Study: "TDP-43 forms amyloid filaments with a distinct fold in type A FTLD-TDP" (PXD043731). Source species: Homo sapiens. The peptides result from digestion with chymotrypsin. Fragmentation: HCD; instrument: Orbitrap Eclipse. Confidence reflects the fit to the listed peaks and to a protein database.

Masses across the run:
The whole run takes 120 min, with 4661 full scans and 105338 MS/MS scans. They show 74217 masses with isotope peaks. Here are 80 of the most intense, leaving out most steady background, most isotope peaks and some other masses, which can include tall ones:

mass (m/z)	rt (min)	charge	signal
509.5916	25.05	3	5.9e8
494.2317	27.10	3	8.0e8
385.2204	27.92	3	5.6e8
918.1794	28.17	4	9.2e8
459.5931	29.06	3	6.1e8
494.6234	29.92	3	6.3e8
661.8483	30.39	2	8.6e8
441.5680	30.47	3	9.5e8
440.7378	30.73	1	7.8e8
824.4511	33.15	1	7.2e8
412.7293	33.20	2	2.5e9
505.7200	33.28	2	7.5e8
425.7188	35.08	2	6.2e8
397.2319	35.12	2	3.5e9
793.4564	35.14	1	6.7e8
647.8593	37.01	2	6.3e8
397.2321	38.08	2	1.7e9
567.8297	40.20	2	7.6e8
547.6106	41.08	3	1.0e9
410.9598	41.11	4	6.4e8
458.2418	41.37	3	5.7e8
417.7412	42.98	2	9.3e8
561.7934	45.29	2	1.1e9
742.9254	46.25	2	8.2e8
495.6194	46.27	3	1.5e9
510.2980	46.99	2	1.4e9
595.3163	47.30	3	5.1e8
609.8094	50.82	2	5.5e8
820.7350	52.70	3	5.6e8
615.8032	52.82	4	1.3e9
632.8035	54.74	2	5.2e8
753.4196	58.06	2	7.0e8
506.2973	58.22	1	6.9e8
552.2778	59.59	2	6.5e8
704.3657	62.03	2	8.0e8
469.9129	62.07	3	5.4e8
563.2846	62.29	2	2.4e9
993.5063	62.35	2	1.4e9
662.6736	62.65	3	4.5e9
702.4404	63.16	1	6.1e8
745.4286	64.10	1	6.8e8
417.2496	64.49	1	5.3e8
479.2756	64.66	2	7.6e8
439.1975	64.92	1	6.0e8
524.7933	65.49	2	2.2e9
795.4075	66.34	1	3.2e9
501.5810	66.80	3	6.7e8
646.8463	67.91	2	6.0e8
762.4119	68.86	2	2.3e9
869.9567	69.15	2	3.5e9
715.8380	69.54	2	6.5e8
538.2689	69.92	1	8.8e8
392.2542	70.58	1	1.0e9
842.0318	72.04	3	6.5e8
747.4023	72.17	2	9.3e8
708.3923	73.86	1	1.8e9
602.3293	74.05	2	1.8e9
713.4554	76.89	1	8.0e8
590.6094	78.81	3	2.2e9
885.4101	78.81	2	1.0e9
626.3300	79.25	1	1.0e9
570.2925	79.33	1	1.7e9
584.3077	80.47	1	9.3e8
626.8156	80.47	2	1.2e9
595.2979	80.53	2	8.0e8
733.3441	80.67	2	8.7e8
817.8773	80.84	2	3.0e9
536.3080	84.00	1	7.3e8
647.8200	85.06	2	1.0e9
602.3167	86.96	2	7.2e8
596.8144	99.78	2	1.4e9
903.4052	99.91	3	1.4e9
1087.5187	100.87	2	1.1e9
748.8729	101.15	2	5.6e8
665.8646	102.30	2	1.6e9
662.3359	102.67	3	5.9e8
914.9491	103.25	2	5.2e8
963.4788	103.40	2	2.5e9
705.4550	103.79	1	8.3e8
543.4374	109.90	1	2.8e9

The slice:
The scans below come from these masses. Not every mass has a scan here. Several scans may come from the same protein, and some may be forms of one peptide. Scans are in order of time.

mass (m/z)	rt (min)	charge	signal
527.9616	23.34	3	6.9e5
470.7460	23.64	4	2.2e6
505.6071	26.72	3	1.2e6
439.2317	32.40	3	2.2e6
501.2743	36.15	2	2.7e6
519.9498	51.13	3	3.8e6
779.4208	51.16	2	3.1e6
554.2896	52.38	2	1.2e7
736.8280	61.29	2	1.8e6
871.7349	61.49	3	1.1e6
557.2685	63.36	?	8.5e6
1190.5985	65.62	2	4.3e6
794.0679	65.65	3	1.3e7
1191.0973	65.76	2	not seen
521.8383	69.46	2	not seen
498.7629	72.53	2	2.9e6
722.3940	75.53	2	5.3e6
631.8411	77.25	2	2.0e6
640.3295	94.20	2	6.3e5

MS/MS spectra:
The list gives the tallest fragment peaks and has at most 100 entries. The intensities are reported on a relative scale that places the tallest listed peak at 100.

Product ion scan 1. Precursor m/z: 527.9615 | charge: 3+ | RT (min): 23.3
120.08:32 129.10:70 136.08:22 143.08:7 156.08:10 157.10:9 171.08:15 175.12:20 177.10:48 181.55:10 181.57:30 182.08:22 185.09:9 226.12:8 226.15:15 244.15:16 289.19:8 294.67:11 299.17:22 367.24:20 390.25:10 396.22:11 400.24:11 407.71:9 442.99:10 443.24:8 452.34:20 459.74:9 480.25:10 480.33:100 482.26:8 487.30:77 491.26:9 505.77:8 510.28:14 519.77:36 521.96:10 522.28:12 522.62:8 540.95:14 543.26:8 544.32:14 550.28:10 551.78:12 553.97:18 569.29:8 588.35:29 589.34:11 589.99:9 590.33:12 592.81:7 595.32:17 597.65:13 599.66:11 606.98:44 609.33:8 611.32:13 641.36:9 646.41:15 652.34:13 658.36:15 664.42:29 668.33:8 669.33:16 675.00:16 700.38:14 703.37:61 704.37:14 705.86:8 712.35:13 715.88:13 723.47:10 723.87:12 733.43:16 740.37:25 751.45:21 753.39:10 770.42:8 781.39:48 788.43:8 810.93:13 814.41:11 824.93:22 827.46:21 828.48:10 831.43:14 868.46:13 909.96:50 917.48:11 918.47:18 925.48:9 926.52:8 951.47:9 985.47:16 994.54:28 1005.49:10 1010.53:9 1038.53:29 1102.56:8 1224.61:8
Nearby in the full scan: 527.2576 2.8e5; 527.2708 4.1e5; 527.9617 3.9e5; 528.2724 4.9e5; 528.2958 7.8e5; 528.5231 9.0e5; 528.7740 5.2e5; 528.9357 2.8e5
Potential peptides:
#1 RPLLPSSQDTPSKR (confident)
Assignments:
* 175.12 = y1
* 244.15 = y4²⁺
* 289.19 = b5²⁺
* 294.67 = y5²⁺
* 367.24 = b3
* 390.25 = y3
* 407.71 = y7-NH3²⁺
* 452.34 = a4
* 459.74 = y8²⁺
* 480.33 = b4
* 487.30 = y4
* 521.96 = prec-H2O³⁺
* 522.28 = prec-NH3³⁺
* 543.26 = y10-NH3²⁺
* 551.78 = y10²⁺
* 588.35 = y5
* 646.41 = b6-H2O
* 664.42 = b6
* 703.37 = y6
* 733.43 = b7-H2O
* 751.45 = b7
* 814.41 = y7-NH3
* 831.43 = y7
* 918.47 = y8
* 994.54 = b9
* 1005.49 = y9
* 1102.56 = y10

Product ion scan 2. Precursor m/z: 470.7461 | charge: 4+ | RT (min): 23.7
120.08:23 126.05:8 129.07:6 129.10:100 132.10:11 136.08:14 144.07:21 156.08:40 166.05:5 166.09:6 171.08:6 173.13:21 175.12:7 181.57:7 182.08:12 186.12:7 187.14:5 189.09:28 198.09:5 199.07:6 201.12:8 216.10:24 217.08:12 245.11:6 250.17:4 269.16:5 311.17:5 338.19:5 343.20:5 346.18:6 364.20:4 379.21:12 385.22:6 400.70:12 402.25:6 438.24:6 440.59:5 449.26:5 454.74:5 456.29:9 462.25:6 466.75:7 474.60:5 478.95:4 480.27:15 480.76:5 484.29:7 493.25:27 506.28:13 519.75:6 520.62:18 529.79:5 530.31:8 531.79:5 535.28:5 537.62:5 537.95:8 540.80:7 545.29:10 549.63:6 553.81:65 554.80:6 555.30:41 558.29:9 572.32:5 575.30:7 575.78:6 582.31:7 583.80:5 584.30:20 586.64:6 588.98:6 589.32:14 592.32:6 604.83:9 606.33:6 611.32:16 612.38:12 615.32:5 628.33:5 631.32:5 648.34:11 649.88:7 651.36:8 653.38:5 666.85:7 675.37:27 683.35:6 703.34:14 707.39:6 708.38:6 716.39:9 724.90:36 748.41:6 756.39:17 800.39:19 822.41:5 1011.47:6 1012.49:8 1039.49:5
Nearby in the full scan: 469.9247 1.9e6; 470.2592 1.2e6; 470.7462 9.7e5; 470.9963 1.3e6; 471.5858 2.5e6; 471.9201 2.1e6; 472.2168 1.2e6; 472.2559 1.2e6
Potential peptides:
#1 DTSQVKDKRDTINGRF (confident)
Assignments:
* 120.08 = immonium F
* 166.09 = y1
* 189.09 = a2
* 199.07 = b2-H2O
* 217.08 = b2
* 343.20 = internal-VKD
* 379.21 = y3
* 480.76 = y8-H2O²⁺
* 493.25 = y4
* 529.79 = b9²⁺
* 545.29 = y9-NH3²⁺
* 553.81 = y9²⁺
* 555.30 = y14³⁺
* 588.98 = y15³⁺
* 606.33 = y5
* 611.32 = y10²⁺
* 666.85 = y11-NH3²⁺
* 675.37 = y11²⁺
* 707.39 = y6
* 716.39 = y12-NH3²⁺
* 724.90 = y12²⁺
* 822.41 = y7

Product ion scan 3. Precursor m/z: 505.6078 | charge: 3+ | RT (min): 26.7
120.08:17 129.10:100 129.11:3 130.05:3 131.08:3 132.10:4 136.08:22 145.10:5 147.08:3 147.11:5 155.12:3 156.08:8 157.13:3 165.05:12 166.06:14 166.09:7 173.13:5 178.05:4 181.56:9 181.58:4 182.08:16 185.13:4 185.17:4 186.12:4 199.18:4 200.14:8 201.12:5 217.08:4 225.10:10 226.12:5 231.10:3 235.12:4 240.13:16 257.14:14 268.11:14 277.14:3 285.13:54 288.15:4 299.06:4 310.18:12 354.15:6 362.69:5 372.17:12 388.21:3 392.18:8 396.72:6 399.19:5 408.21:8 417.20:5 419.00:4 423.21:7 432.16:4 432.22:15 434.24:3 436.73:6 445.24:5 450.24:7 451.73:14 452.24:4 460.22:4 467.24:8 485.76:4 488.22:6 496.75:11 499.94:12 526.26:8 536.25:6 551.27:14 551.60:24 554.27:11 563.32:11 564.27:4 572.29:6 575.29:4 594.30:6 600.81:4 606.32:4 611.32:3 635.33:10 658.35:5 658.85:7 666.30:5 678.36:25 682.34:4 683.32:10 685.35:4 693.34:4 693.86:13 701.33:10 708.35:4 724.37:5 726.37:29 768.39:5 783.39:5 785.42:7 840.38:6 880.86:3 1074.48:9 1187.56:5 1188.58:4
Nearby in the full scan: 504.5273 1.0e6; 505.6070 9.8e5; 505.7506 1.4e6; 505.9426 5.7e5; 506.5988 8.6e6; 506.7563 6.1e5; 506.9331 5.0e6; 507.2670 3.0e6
Potential peptides:
#1 KAKLGDSHDLQRF (confident)
Assignments:
* 120.08 = immonium F
* 129.11 = immonium R
* 166.09 = y1
* 200.14 = b2
* 408.21 = y6²⁺
* 450.24 = y3
* 451.73 = y7²⁺
* 499.94 = prec-NH3³⁺
* 563.32 = y4
* 594.30 = y10²⁺
* 658.35 = y11²⁺
* 658.85 = y11²⁺ M+1
* 678.36 = y5
* 685.35 = y12-NH3²⁺
* 693.86 = y12²⁺
* 1074.48 = y9
* 1187.56 = y10

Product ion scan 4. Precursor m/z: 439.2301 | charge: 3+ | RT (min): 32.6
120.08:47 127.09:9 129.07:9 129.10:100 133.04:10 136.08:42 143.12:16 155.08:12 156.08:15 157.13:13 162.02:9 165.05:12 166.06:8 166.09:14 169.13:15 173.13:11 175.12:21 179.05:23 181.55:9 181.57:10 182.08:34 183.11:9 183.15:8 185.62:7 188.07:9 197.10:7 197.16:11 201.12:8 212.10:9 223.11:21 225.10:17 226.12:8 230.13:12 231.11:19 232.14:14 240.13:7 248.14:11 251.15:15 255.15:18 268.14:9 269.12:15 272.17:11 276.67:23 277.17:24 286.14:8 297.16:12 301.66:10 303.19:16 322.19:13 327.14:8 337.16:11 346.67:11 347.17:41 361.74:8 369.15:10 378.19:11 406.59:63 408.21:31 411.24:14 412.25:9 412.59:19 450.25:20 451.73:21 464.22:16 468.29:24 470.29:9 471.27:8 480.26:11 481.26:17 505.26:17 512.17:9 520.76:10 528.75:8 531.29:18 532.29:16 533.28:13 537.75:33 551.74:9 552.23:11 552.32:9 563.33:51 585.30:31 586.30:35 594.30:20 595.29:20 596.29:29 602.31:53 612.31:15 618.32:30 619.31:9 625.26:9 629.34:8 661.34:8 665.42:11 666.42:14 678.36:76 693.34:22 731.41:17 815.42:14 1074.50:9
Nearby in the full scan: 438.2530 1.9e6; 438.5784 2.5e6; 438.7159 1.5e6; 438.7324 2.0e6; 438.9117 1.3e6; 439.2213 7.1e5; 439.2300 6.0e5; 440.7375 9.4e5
Relative to scan 3, this peptide measures about 199.13 Da lighter. Shared peaks include that scan's y1, y3, y4, y5, y6²⁺, y7²⁺, y9 and y10²⁺.
Potential peptides:
#1 KLGDSHDLQRF (confident)
Assignments:
* 120.08 = immonium F
* 166.09 = y1
* 322.19 = y2
* 408.21 = y6²⁺
* 450.25 = y3
* 451.73 = y7²⁺
* 528.75 = y9-H2O²⁺
* 537.75 = y9²⁺
* 563.33 = y4
* 594.30 = y10²⁺
* 678.36 = y5
* 815.42 = y6
* 1074.50 = y9

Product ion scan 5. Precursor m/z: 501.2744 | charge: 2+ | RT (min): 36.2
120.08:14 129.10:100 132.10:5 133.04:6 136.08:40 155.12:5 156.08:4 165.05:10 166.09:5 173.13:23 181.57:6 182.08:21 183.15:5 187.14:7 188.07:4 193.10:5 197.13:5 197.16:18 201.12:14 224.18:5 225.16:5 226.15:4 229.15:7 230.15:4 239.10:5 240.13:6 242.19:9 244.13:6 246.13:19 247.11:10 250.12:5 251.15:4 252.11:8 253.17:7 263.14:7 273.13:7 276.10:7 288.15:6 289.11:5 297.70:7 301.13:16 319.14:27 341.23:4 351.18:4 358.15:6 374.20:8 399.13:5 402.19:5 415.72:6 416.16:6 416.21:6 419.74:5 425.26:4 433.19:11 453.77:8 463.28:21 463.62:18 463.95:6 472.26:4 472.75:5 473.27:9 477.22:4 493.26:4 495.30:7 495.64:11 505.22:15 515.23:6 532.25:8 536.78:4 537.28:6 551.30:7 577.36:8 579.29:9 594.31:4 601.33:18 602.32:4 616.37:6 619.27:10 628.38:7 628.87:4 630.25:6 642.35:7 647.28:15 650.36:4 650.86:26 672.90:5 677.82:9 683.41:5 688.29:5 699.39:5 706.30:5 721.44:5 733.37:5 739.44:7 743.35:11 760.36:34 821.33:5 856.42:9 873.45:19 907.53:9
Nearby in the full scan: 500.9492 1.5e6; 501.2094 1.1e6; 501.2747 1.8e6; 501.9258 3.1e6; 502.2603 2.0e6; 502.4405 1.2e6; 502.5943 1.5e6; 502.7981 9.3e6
Potential peptides:
#1 KLIDVNHY (confident)
Assignments:
* 136.08 = immonium Y
* 182.08 = y1
* 224.18 = b2-H2O
* 225.16 = b2-NH3
* 242.19 = b2
* 301.13 = y2-H2O
* 319.14 = y2
* 351.18 = internal-VNH
* 416.16 = y3-NH3
* 433.19 = y3
* 515.23 = y4-NH3
* 532.25 = y4
* 630.25 = y5-NH3
* 647.28 = y5
* 683.41 = b6
* 760.36 = y6
* 856.42 = y7-NH3
* 873.45 = y7

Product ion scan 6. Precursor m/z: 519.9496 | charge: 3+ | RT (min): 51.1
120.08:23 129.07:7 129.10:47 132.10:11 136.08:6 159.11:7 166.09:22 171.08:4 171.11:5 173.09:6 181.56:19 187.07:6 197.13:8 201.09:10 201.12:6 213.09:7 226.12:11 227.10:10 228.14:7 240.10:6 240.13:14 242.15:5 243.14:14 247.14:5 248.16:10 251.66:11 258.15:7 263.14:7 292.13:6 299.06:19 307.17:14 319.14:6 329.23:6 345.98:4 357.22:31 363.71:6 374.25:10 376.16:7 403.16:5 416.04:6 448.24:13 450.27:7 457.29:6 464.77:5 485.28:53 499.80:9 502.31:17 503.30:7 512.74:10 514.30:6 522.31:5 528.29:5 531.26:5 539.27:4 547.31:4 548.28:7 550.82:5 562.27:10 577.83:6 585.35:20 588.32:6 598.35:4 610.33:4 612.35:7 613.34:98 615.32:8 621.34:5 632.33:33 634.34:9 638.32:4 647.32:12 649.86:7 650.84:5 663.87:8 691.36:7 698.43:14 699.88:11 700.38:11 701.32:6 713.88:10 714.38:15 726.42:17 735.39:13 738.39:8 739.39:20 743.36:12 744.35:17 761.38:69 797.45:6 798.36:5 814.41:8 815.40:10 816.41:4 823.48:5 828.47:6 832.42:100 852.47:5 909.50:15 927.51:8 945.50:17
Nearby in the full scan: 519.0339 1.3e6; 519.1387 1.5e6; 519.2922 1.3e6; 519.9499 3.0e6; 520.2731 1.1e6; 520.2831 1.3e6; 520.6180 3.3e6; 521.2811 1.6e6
Potential peptides:
#1 RSLQQLAEERSQL (confident)
Assignments:
* 132.10 = y1
* 173.09 = internal-AE-CO
* 201.09 = internal-AE
* 201.12 = internal-SL
* 242.15 = y2-H2O
* 243.14 = b4²⁺
* 307.17 = b5²⁺
* 329.23 = a3
* 357.22 = b3
* 363.71 = b6²⁺
* 457.29 = a4
* 485.28 = b4
* 503.30 = y4
* 585.35 = a5
* 613.34 = b5
* 632.33 = y5
* 698.43 = a6
* 713.88 = b12²⁺
* 726.42 = b6
* 744.35 = y6-NH3
* 761.38 = y6
* 797.45 = b7
* 814.41 = y7-H2O
* 815.40 = y7-NH3
* 832.42 = y7
* 945.50 = y8

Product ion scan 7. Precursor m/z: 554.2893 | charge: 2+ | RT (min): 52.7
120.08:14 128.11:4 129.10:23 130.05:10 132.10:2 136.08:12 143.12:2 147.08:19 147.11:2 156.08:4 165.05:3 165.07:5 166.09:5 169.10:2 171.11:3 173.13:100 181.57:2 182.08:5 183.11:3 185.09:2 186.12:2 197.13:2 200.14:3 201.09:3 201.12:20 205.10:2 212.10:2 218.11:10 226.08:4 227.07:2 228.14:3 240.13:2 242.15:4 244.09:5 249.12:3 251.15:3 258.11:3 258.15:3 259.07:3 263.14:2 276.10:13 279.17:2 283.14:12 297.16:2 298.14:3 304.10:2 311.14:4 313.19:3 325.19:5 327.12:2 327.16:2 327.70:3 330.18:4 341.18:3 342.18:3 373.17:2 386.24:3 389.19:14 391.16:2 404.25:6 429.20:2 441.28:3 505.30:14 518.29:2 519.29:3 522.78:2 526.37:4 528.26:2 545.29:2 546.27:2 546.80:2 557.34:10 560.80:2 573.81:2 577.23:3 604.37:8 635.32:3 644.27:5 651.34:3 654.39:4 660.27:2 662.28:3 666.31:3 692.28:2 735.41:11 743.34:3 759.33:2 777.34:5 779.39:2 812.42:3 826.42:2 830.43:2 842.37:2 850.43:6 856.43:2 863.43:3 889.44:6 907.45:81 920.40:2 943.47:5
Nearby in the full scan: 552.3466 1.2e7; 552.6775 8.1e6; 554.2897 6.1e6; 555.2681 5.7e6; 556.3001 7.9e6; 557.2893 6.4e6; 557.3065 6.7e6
Potential peptides:
#1 SIGDMVTGTVK (confident)
Assignments:
* 129.10 = y1-H2O
* 143.12 = internal-IG-CO
* 147.11 = y1
* 171.11 = internal-IG
* 173.13 = a2
* 183.11 = b2-H2O
* 201.12 = b2
* 240.13 = b3-H2O
* 258.15 = b3
* 304.10 = internal-GDM
* 373.17 = b4
* 386.24 = y4-H2O
* 389.19 = internal-MVTG
* 404.25 = y4
* 505.30 = y5
* 545.29 = prec-H2O²⁺
* 604.37 = y6
* 735.41 = y7
* 743.34 = b8-H2O
* 850.43 = y8
* 889.44 = y9-H2O
* 907.45 = y9

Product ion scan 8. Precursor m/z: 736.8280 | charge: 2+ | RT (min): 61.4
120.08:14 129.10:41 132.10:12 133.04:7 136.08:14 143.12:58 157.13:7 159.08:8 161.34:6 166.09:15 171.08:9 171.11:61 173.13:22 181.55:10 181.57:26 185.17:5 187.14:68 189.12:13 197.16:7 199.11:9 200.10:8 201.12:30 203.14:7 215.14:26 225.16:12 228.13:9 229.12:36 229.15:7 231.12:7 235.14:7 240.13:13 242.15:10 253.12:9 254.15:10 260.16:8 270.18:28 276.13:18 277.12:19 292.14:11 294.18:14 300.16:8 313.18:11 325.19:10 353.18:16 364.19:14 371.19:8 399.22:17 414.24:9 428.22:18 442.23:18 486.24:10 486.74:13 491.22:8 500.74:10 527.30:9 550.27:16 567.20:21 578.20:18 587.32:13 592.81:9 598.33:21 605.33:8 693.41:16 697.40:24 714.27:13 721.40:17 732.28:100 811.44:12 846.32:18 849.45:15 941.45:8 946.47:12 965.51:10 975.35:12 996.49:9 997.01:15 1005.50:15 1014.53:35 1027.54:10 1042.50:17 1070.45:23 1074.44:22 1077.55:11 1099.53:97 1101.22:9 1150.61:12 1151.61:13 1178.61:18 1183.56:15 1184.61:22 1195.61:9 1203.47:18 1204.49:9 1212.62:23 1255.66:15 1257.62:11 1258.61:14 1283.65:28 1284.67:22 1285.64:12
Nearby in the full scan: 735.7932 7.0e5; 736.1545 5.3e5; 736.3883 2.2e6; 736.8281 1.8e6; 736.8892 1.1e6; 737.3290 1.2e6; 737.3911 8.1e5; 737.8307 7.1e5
Potential peptides:
#1 GIVEVENPGHC(+57.02)DF (confident)
Assignments:
* 120.08 = immonium F
* 133.04 = immonium C(cam)
* 143.12 = a2
* 166.09 = y1
* 171.11 = b2
* 270.18 = b3
* 399.22 = b4
* 567.20 = internal-PGHC(+57.02)D
* 578.20 = y4
* 714.27 = y6-H2O
* 732.28 = y6
* 846.32 = y7
* 975.35 = y8
* 1074.44 = y9
* 1203.47 = y10

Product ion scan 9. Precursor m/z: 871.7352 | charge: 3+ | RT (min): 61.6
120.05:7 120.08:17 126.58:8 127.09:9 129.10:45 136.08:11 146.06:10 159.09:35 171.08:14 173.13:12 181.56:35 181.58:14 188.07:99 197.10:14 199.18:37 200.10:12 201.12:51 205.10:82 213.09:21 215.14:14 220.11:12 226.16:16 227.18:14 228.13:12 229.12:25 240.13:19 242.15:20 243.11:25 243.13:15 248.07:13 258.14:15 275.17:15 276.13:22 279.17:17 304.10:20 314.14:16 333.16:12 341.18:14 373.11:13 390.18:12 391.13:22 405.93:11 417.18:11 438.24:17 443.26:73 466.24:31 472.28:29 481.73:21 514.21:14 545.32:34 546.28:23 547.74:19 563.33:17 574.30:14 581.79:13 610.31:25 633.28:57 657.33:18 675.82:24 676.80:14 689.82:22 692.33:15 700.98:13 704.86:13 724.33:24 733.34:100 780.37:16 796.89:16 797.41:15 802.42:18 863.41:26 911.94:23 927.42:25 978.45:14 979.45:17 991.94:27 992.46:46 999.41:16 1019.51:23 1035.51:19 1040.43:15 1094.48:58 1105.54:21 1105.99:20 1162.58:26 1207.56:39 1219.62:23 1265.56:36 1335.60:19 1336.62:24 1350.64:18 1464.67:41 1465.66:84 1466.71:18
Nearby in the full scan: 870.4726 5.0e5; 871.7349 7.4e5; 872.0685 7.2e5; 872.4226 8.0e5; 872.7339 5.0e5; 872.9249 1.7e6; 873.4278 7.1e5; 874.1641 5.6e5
Potential peptides:
#1 IQSHPESAEDLQEKC(+57.02)TELNQAW (confident)
Assignments:
* 159.09 = immonium W
* 205.10 = y1
* 242.15 = b2
* 276.13 = y2
* 373.11 = internal-C(+57.02)TE-H2O
* 390.18 = internal-KC(+57.02)T
* 391.13 = internal-C(+57.02)TE
* 438.24 = a4
* 466.24 = b4
* 514.21 = internal-PESAE
* 546.28 = b5-NH3
* 547.74 = b10²⁺
* 692.33 = b6
* 724.33 = b13-NH3²⁺
* 796.89 = b14²⁺
* 927.42 = b16²⁺
* 979.45 = b9
* 991.94 = b17²⁺
* 1094.48 = b10
* 1207.56 = b11
* 1335.60 = b12
* 1464.67 = b13

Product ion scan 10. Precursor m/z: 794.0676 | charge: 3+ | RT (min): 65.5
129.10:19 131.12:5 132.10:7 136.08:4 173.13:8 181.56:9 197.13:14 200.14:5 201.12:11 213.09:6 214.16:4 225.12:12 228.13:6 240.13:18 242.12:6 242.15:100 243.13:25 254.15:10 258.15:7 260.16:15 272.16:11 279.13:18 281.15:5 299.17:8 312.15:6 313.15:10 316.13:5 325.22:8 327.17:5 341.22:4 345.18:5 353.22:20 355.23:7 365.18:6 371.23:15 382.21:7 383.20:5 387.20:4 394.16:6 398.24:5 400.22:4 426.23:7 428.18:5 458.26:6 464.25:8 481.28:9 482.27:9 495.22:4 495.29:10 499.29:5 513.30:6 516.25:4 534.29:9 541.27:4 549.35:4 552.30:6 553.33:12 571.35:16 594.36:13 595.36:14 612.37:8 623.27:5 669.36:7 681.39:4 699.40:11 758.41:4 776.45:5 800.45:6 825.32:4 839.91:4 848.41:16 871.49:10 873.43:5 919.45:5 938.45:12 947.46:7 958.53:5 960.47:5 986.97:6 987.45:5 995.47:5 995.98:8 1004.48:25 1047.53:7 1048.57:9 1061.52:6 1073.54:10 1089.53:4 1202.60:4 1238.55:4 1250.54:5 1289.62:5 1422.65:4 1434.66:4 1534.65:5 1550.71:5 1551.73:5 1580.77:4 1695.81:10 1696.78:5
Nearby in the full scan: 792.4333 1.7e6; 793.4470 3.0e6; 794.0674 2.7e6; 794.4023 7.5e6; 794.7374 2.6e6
Potential peptides:
#1 ISEKLQTASDESYKDPTNIQL (confident)
Assignments:
* 132.10 = y1
* 136.08 = immonium Y
* 173.13 = a2
* 201.12 = b2
* 242.15 = y2-H2O
* 243.13 = y2-NH3
* 260.16 = y2
* 312.15 = b3-H2O
* 313.15 = internal-PTN
* 327.17 = internal-SEK-H2O
* 345.18 = internal-SEK
* 353.22 = internal-EKL-H2O
* 355.23 = y3-H2O
* 371.23 = internal-EKL
* 426.23 = internal-PTNI
* 428.18 = internal-DPTN
* 458.26 = b4
* 499.29 = internal-EKLQ
* 553.33 = b5-H2O
* 571.35 = b5
* 681.39 = b6-H2O
* 699.40 = b6
* 800.45 = b7
* 839.91 = b15-NH3²⁺
* 848.41 = b15²⁺
* 871.49 = b8
* 938.45 = b17-H2O²⁺
* 947.46 = b17²⁺
* 958.53 = b9
* 995.47 = b18-H2O²⁺
* 995.98 = b18-NH3²⁺
* 1004.48 = b18²⁺
* 1073.54 = b10
* 1202.60 = b11
* 1289.62 = b12
* 1422.65 = y12
* 1434.66 = b13-H2O
* 1580.77 = b14
* 1695.81 = b15

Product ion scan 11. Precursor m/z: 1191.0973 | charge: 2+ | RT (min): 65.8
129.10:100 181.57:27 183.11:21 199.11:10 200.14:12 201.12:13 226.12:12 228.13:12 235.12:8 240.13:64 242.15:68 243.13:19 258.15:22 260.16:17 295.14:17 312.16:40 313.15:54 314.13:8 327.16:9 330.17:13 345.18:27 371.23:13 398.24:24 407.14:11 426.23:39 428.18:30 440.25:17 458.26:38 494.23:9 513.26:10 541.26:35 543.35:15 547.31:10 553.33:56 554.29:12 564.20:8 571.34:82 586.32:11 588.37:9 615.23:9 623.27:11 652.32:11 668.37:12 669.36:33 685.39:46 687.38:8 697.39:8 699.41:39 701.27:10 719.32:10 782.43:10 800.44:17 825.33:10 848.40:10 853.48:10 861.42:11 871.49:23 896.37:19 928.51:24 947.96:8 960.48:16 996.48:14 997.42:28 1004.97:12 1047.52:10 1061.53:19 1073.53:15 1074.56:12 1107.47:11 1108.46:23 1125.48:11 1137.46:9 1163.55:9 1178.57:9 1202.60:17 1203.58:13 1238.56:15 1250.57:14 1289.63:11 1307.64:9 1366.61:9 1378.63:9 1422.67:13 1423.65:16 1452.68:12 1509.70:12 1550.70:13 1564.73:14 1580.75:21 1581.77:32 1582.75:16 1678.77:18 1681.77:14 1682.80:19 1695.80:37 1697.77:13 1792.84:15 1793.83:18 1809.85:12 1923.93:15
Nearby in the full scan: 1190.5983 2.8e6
Potential peptides:
#1 ISEKLQTASDESYKDPTNIQL via the M+1 peak (confident)
Assignments:
* 183.11 = b2-H2O
* 201.12 = b2
* 242.15 = y2-H2O
* 243.13 = y2-NH3
* 260.16 = y2
* 295.14 = internal-PTN-H2O
* 312.16 = b3-H2O
* 313.15 = internal-PTN
* 314.13 = internal-DPT
* 327.16 = internal-SEK-H2O
* 330.17 = b3
* 345.18 = internal-SEK
* 371.23 = internal-EKL
* 426.23 = internal-PTNI
* 428.18 = internal-DPTN
* 440.25 = b4-H2O
* 458.26 = b4
* 494.23 = internal-SYKD
* 543.35 = a5
* 553.33 = b5-H2O
* 554.29 = internal-PTNIQ
* 571.34 = b5
* 668.37 = y6-NH3
* 685.39 = y6
* 699.41 = b6
* 782.43 = b7-H2O
* 800.44 = b7
* 848.40 = b15²⁺
* 853.48 = b8-H2O
* 871.49 = b8
* 928.51 = y8
* 1073.53 = b10
* 1074.56 = y9-NH3
* 1202.60 = b11
* 1289.63 = b12
* 1307.64 = y11
* 1422.67 = y12
* 1452.68 = b13
* 1509.70 = y13
* 1580.75 = y14
* 1678.77 = b15-NH3
* 1681.77 = y15
* 1695.80 = b15
* 1792.84 = b16
* 1793.83 = b16 M+1
* 1809.85 = y16

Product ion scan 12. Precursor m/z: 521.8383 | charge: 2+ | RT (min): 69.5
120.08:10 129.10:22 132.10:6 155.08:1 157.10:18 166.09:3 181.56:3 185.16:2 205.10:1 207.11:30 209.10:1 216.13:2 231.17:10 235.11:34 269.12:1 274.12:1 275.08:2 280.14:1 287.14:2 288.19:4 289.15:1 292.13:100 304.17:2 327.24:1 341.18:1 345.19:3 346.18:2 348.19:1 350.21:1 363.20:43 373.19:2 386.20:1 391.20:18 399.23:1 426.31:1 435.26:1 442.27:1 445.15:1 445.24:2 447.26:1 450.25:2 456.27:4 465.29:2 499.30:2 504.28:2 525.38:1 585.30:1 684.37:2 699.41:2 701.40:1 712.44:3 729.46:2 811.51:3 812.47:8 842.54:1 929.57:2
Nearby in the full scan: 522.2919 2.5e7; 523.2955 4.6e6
Potential peptides:
#1 TGQVVKVVVL via the M+1 peak (leaning)
Assignments:
* 132.10 = y1
* 231.17 = y2
* 269.12 = b3-H2O
* 287.14 = b3
* 386.20 = b4
* 712.44 = b7
* 811.51 = b8

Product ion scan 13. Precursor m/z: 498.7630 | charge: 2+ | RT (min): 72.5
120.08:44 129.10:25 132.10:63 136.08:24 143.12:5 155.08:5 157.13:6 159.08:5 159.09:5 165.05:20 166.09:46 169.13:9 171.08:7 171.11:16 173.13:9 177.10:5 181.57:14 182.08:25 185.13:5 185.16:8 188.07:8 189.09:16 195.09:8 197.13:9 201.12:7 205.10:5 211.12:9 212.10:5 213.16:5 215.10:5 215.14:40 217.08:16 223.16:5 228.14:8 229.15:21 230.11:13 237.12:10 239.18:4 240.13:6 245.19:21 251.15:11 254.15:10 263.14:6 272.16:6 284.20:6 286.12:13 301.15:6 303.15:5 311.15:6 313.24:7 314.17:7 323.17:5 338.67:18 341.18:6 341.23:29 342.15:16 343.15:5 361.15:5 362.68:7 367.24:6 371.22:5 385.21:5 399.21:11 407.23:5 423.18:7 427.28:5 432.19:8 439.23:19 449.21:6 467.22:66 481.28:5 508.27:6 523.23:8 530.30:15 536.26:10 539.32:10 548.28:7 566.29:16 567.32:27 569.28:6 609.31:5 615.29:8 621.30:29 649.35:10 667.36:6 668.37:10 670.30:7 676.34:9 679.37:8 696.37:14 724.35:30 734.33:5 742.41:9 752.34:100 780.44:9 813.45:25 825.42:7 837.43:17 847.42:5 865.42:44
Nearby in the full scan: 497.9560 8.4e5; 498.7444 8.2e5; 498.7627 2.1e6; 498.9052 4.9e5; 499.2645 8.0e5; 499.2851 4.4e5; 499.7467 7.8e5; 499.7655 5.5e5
Potential peptides:
#1 SEIHPGMLL (confident)
Assignments:
* 132.10 = y1
* 189.09 = a2
* 217.08 = b2
* 245.19 = y2
* 286.12 = internal-PGM
* 311.15 = b6²⁺
* 423.18 = internal-HPGM
* 439.23 = a4
* 449.21 = b4-H2O
* 467.22 = b4
* 530.30 = y5
* 621.30 = b6
* 667.36 = y6
* 724.35 = a7
* 734.33 = b7-H2O
* 752.34 = b7
* 780.44 = y7
* 837.43 = a8
* 847.42 = b8-H2O
* 865.42 = b8
Probable co-eluting peptide: ARLPEEEFGHFY [z=3] - y1 182.08, b2 228.14, b3 341.23, y4 523.23, b5 567.32, y5 670.30, b6 696.37

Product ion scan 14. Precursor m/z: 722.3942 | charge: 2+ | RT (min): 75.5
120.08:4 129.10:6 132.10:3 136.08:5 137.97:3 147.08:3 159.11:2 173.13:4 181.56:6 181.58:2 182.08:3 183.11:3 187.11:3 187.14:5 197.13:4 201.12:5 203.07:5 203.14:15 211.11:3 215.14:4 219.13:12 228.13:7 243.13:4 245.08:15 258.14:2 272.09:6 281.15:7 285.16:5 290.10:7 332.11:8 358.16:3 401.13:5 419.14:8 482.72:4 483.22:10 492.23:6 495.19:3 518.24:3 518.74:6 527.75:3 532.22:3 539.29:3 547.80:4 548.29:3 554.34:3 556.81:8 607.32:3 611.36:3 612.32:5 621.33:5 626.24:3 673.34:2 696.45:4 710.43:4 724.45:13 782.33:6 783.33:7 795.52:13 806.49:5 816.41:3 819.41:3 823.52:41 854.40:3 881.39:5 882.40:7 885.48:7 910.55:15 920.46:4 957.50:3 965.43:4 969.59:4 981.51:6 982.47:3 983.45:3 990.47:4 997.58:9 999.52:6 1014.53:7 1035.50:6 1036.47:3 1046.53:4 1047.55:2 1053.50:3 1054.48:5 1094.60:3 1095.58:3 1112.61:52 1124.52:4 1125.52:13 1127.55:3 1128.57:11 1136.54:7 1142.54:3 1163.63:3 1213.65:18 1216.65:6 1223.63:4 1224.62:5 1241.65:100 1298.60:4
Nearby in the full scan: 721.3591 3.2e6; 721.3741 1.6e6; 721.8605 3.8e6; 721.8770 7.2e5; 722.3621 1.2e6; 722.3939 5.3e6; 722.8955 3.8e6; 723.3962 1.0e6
Potential peptides:
#1 INGIRGLVSSDELA (confident)
Assignments:
* 159.11 = internal-VS-CO
* 187.11 = internal-VS
* 203.07 = internal-SD
* 203.14 = y2
* 211.11 = b2-NH3
* 215.14 = internal-EL-CO
* 228.13 = b2
* 243.13 = internal-EL
* 245.08 = internal-DE
* 272.09 = internal-SSD-H2O
* 285.16 = b3
* 290.10 = internal-SSD
* 332.11 = internal-SDE
* 358.16 = internal-DEL
* 419.14 = internal-SSDE
* 547.80 = b11-H2O²⁺
* 548.29 = b11-NH3²⁺
* 554.34 = b5
* 556.81 = b11²⁺
* 611.36 = b6
* 612.32 = b12-H2O²⁺
* 621.33 = b12²⁺
* 696.45 = a7
* 724.45 = b7
* 795.52 = a8
* 806.49 = b8-NH3
* 823.52 = b8
* 910.55 = b9
* 969.59 = a10
* 997.58 = b10
* 1046.53 = y10
* 1094.60 = b11-H2O
* 1095.58 = b11-NH3
* 1112.61 = b11
* 1213.65 = a12
* 1216.65 = y12
* 1223.63 = b12-H2O
* 1224.62 = b12-NH3
* 1241.65 = b12

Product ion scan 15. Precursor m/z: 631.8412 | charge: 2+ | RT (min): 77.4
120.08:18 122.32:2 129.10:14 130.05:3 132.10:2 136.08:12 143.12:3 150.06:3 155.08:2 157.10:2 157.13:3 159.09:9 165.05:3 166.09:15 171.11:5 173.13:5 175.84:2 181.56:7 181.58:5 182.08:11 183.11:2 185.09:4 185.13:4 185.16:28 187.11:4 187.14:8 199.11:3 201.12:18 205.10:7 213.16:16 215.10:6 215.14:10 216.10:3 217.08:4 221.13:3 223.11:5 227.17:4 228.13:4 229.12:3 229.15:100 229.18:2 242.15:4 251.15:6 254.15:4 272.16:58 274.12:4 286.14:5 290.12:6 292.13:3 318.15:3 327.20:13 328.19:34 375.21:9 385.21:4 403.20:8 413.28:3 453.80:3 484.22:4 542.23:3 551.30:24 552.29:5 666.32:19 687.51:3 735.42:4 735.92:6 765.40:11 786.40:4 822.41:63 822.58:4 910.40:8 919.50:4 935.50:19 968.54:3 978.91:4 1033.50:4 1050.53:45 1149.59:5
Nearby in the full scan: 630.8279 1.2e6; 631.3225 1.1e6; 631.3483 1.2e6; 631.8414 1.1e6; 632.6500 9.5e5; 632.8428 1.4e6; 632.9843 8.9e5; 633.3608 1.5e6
Potential peptides:
#1 LVDIGVDGTRAF (confident)
Assignments:
* 120.08 = immonium F
* 143.12 = internal-IG-CO
* 166.09 = y1
* 171.11 = internal-IG
* 185.16 = a2
* 187.11 = internal-VD-CO
* 201.12 = internal-DI-CO
* 213.16 = b2
* 215.10 = internal-VD
* 229.12 = internal-DI
* 286.14 = internal-DIG
* 328.19 = b3
* 385.21 = internal-VDIG
* 551.30 = y5
* 666.32 = y6
* 765.40 = y7
* 822.41 = y8
* 935.50 = y9
* 1033.50 = y10-NH3
* 1050.53 = y10
* 1149.59 = y11

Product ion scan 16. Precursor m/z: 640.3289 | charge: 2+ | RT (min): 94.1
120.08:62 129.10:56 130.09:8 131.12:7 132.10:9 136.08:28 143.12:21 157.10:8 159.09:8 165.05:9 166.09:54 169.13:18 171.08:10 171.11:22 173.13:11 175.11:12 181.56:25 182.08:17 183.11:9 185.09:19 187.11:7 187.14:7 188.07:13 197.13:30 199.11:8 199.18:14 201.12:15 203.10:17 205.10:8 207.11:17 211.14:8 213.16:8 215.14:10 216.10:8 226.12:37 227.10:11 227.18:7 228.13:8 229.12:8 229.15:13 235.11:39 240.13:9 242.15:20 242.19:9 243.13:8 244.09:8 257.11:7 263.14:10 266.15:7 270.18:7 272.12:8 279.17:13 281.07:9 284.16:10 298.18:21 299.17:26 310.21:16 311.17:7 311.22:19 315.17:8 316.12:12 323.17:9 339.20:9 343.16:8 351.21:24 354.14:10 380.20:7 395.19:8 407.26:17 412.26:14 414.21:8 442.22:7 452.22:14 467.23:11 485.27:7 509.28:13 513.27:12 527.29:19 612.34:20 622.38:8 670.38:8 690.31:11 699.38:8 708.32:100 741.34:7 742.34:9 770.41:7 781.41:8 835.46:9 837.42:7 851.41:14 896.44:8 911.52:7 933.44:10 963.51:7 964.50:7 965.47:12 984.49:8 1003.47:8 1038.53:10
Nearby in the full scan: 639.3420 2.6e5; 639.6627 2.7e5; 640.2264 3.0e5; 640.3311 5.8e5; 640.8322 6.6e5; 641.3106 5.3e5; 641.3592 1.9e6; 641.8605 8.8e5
Potential peptides:
#1 GLAN(+0.98)GVVSAGSSIF (fairly confident)
Assignments:
* 120.08 = immonium F
* 143.12 = a2
* 166.09 = y1
* 171.11 = b2
* 242.15 = b3
* 279.17 = y2
* 414.21 = b5
* 485.27 = a6
* 513.27 = b6
* 612.34 = b7
* 699.38 = b8
* 770.41 = b9
* 896.44 = b11-H2O

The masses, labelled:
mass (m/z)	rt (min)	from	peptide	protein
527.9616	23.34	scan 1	RPLLPSSQDTPSKR	SLC16A2
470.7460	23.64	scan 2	DTSQVKDKRDTINGRF	SPTAN1
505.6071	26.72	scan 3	KAKLGDSHDLQRF	SPTAN1
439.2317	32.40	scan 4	KLGDSHDLQRF	SPTAN1
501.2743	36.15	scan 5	KLIDVNHY	SPTAN1
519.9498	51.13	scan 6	RSLQQLAEERSQL	SPTAN1
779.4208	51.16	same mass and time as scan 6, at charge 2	RSLQQLAEERSQL	SPTAN1
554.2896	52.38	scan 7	SIGDMVTGTVK	PDCD11
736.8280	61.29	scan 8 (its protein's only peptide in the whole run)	GIVEVENPGHC(+57.02)DF	SEPTIN4 (rests on one peptide)
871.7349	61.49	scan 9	IQSHPESAEDLQEKC(+57.02)TELNQAW	SPTAN1
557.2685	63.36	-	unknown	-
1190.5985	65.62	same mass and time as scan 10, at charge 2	ISEKLQTASDESYKDPTNIQL	a variant or close relative of SPTAN1
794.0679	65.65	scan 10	ISEKLQTASDESYKDPTNIQL	a variant or close relative of SPTAN1
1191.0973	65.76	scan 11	ISEKLQTASDESYKDPTNIQL via the M+1 peak	a variant or close relative of SPTAN1
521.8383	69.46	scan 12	TGQVVKVVVL via the M+1 peak (uncertain)	PDCD11, if the peptide is right
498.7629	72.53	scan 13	SEIHPGMLL	PDCD11
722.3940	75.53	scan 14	INGIRGLVSSDELA	SPTAN1
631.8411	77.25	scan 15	LVDIGVDGTRAF	PDCD11
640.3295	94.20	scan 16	GLAN(+0.98)GVVSAGSSIF	SLC16A2

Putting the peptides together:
- Scans 1 and 16: 2 peptides of Monocarboxylate transporter 8 (SLC16A2, P36021). These scans cover residues 229-242 and 281-294 of its 539 residues.
- Scans 2, 3, 4, 5, 6, 9, 10, 11 and 14: 8 peptides of Spectrin alpha chain, non-erythrocytic 1 (SPTAN1, Q13813) or of its close relatives.
- Scans 7, 13 and 15: 3 peptides of Protein RRP5 homolog (PDCD11, Q14690). These scans cover residues 203-214, 724-732 and 1034-1044 of its 1871 residues. Scan 12 may belong here too.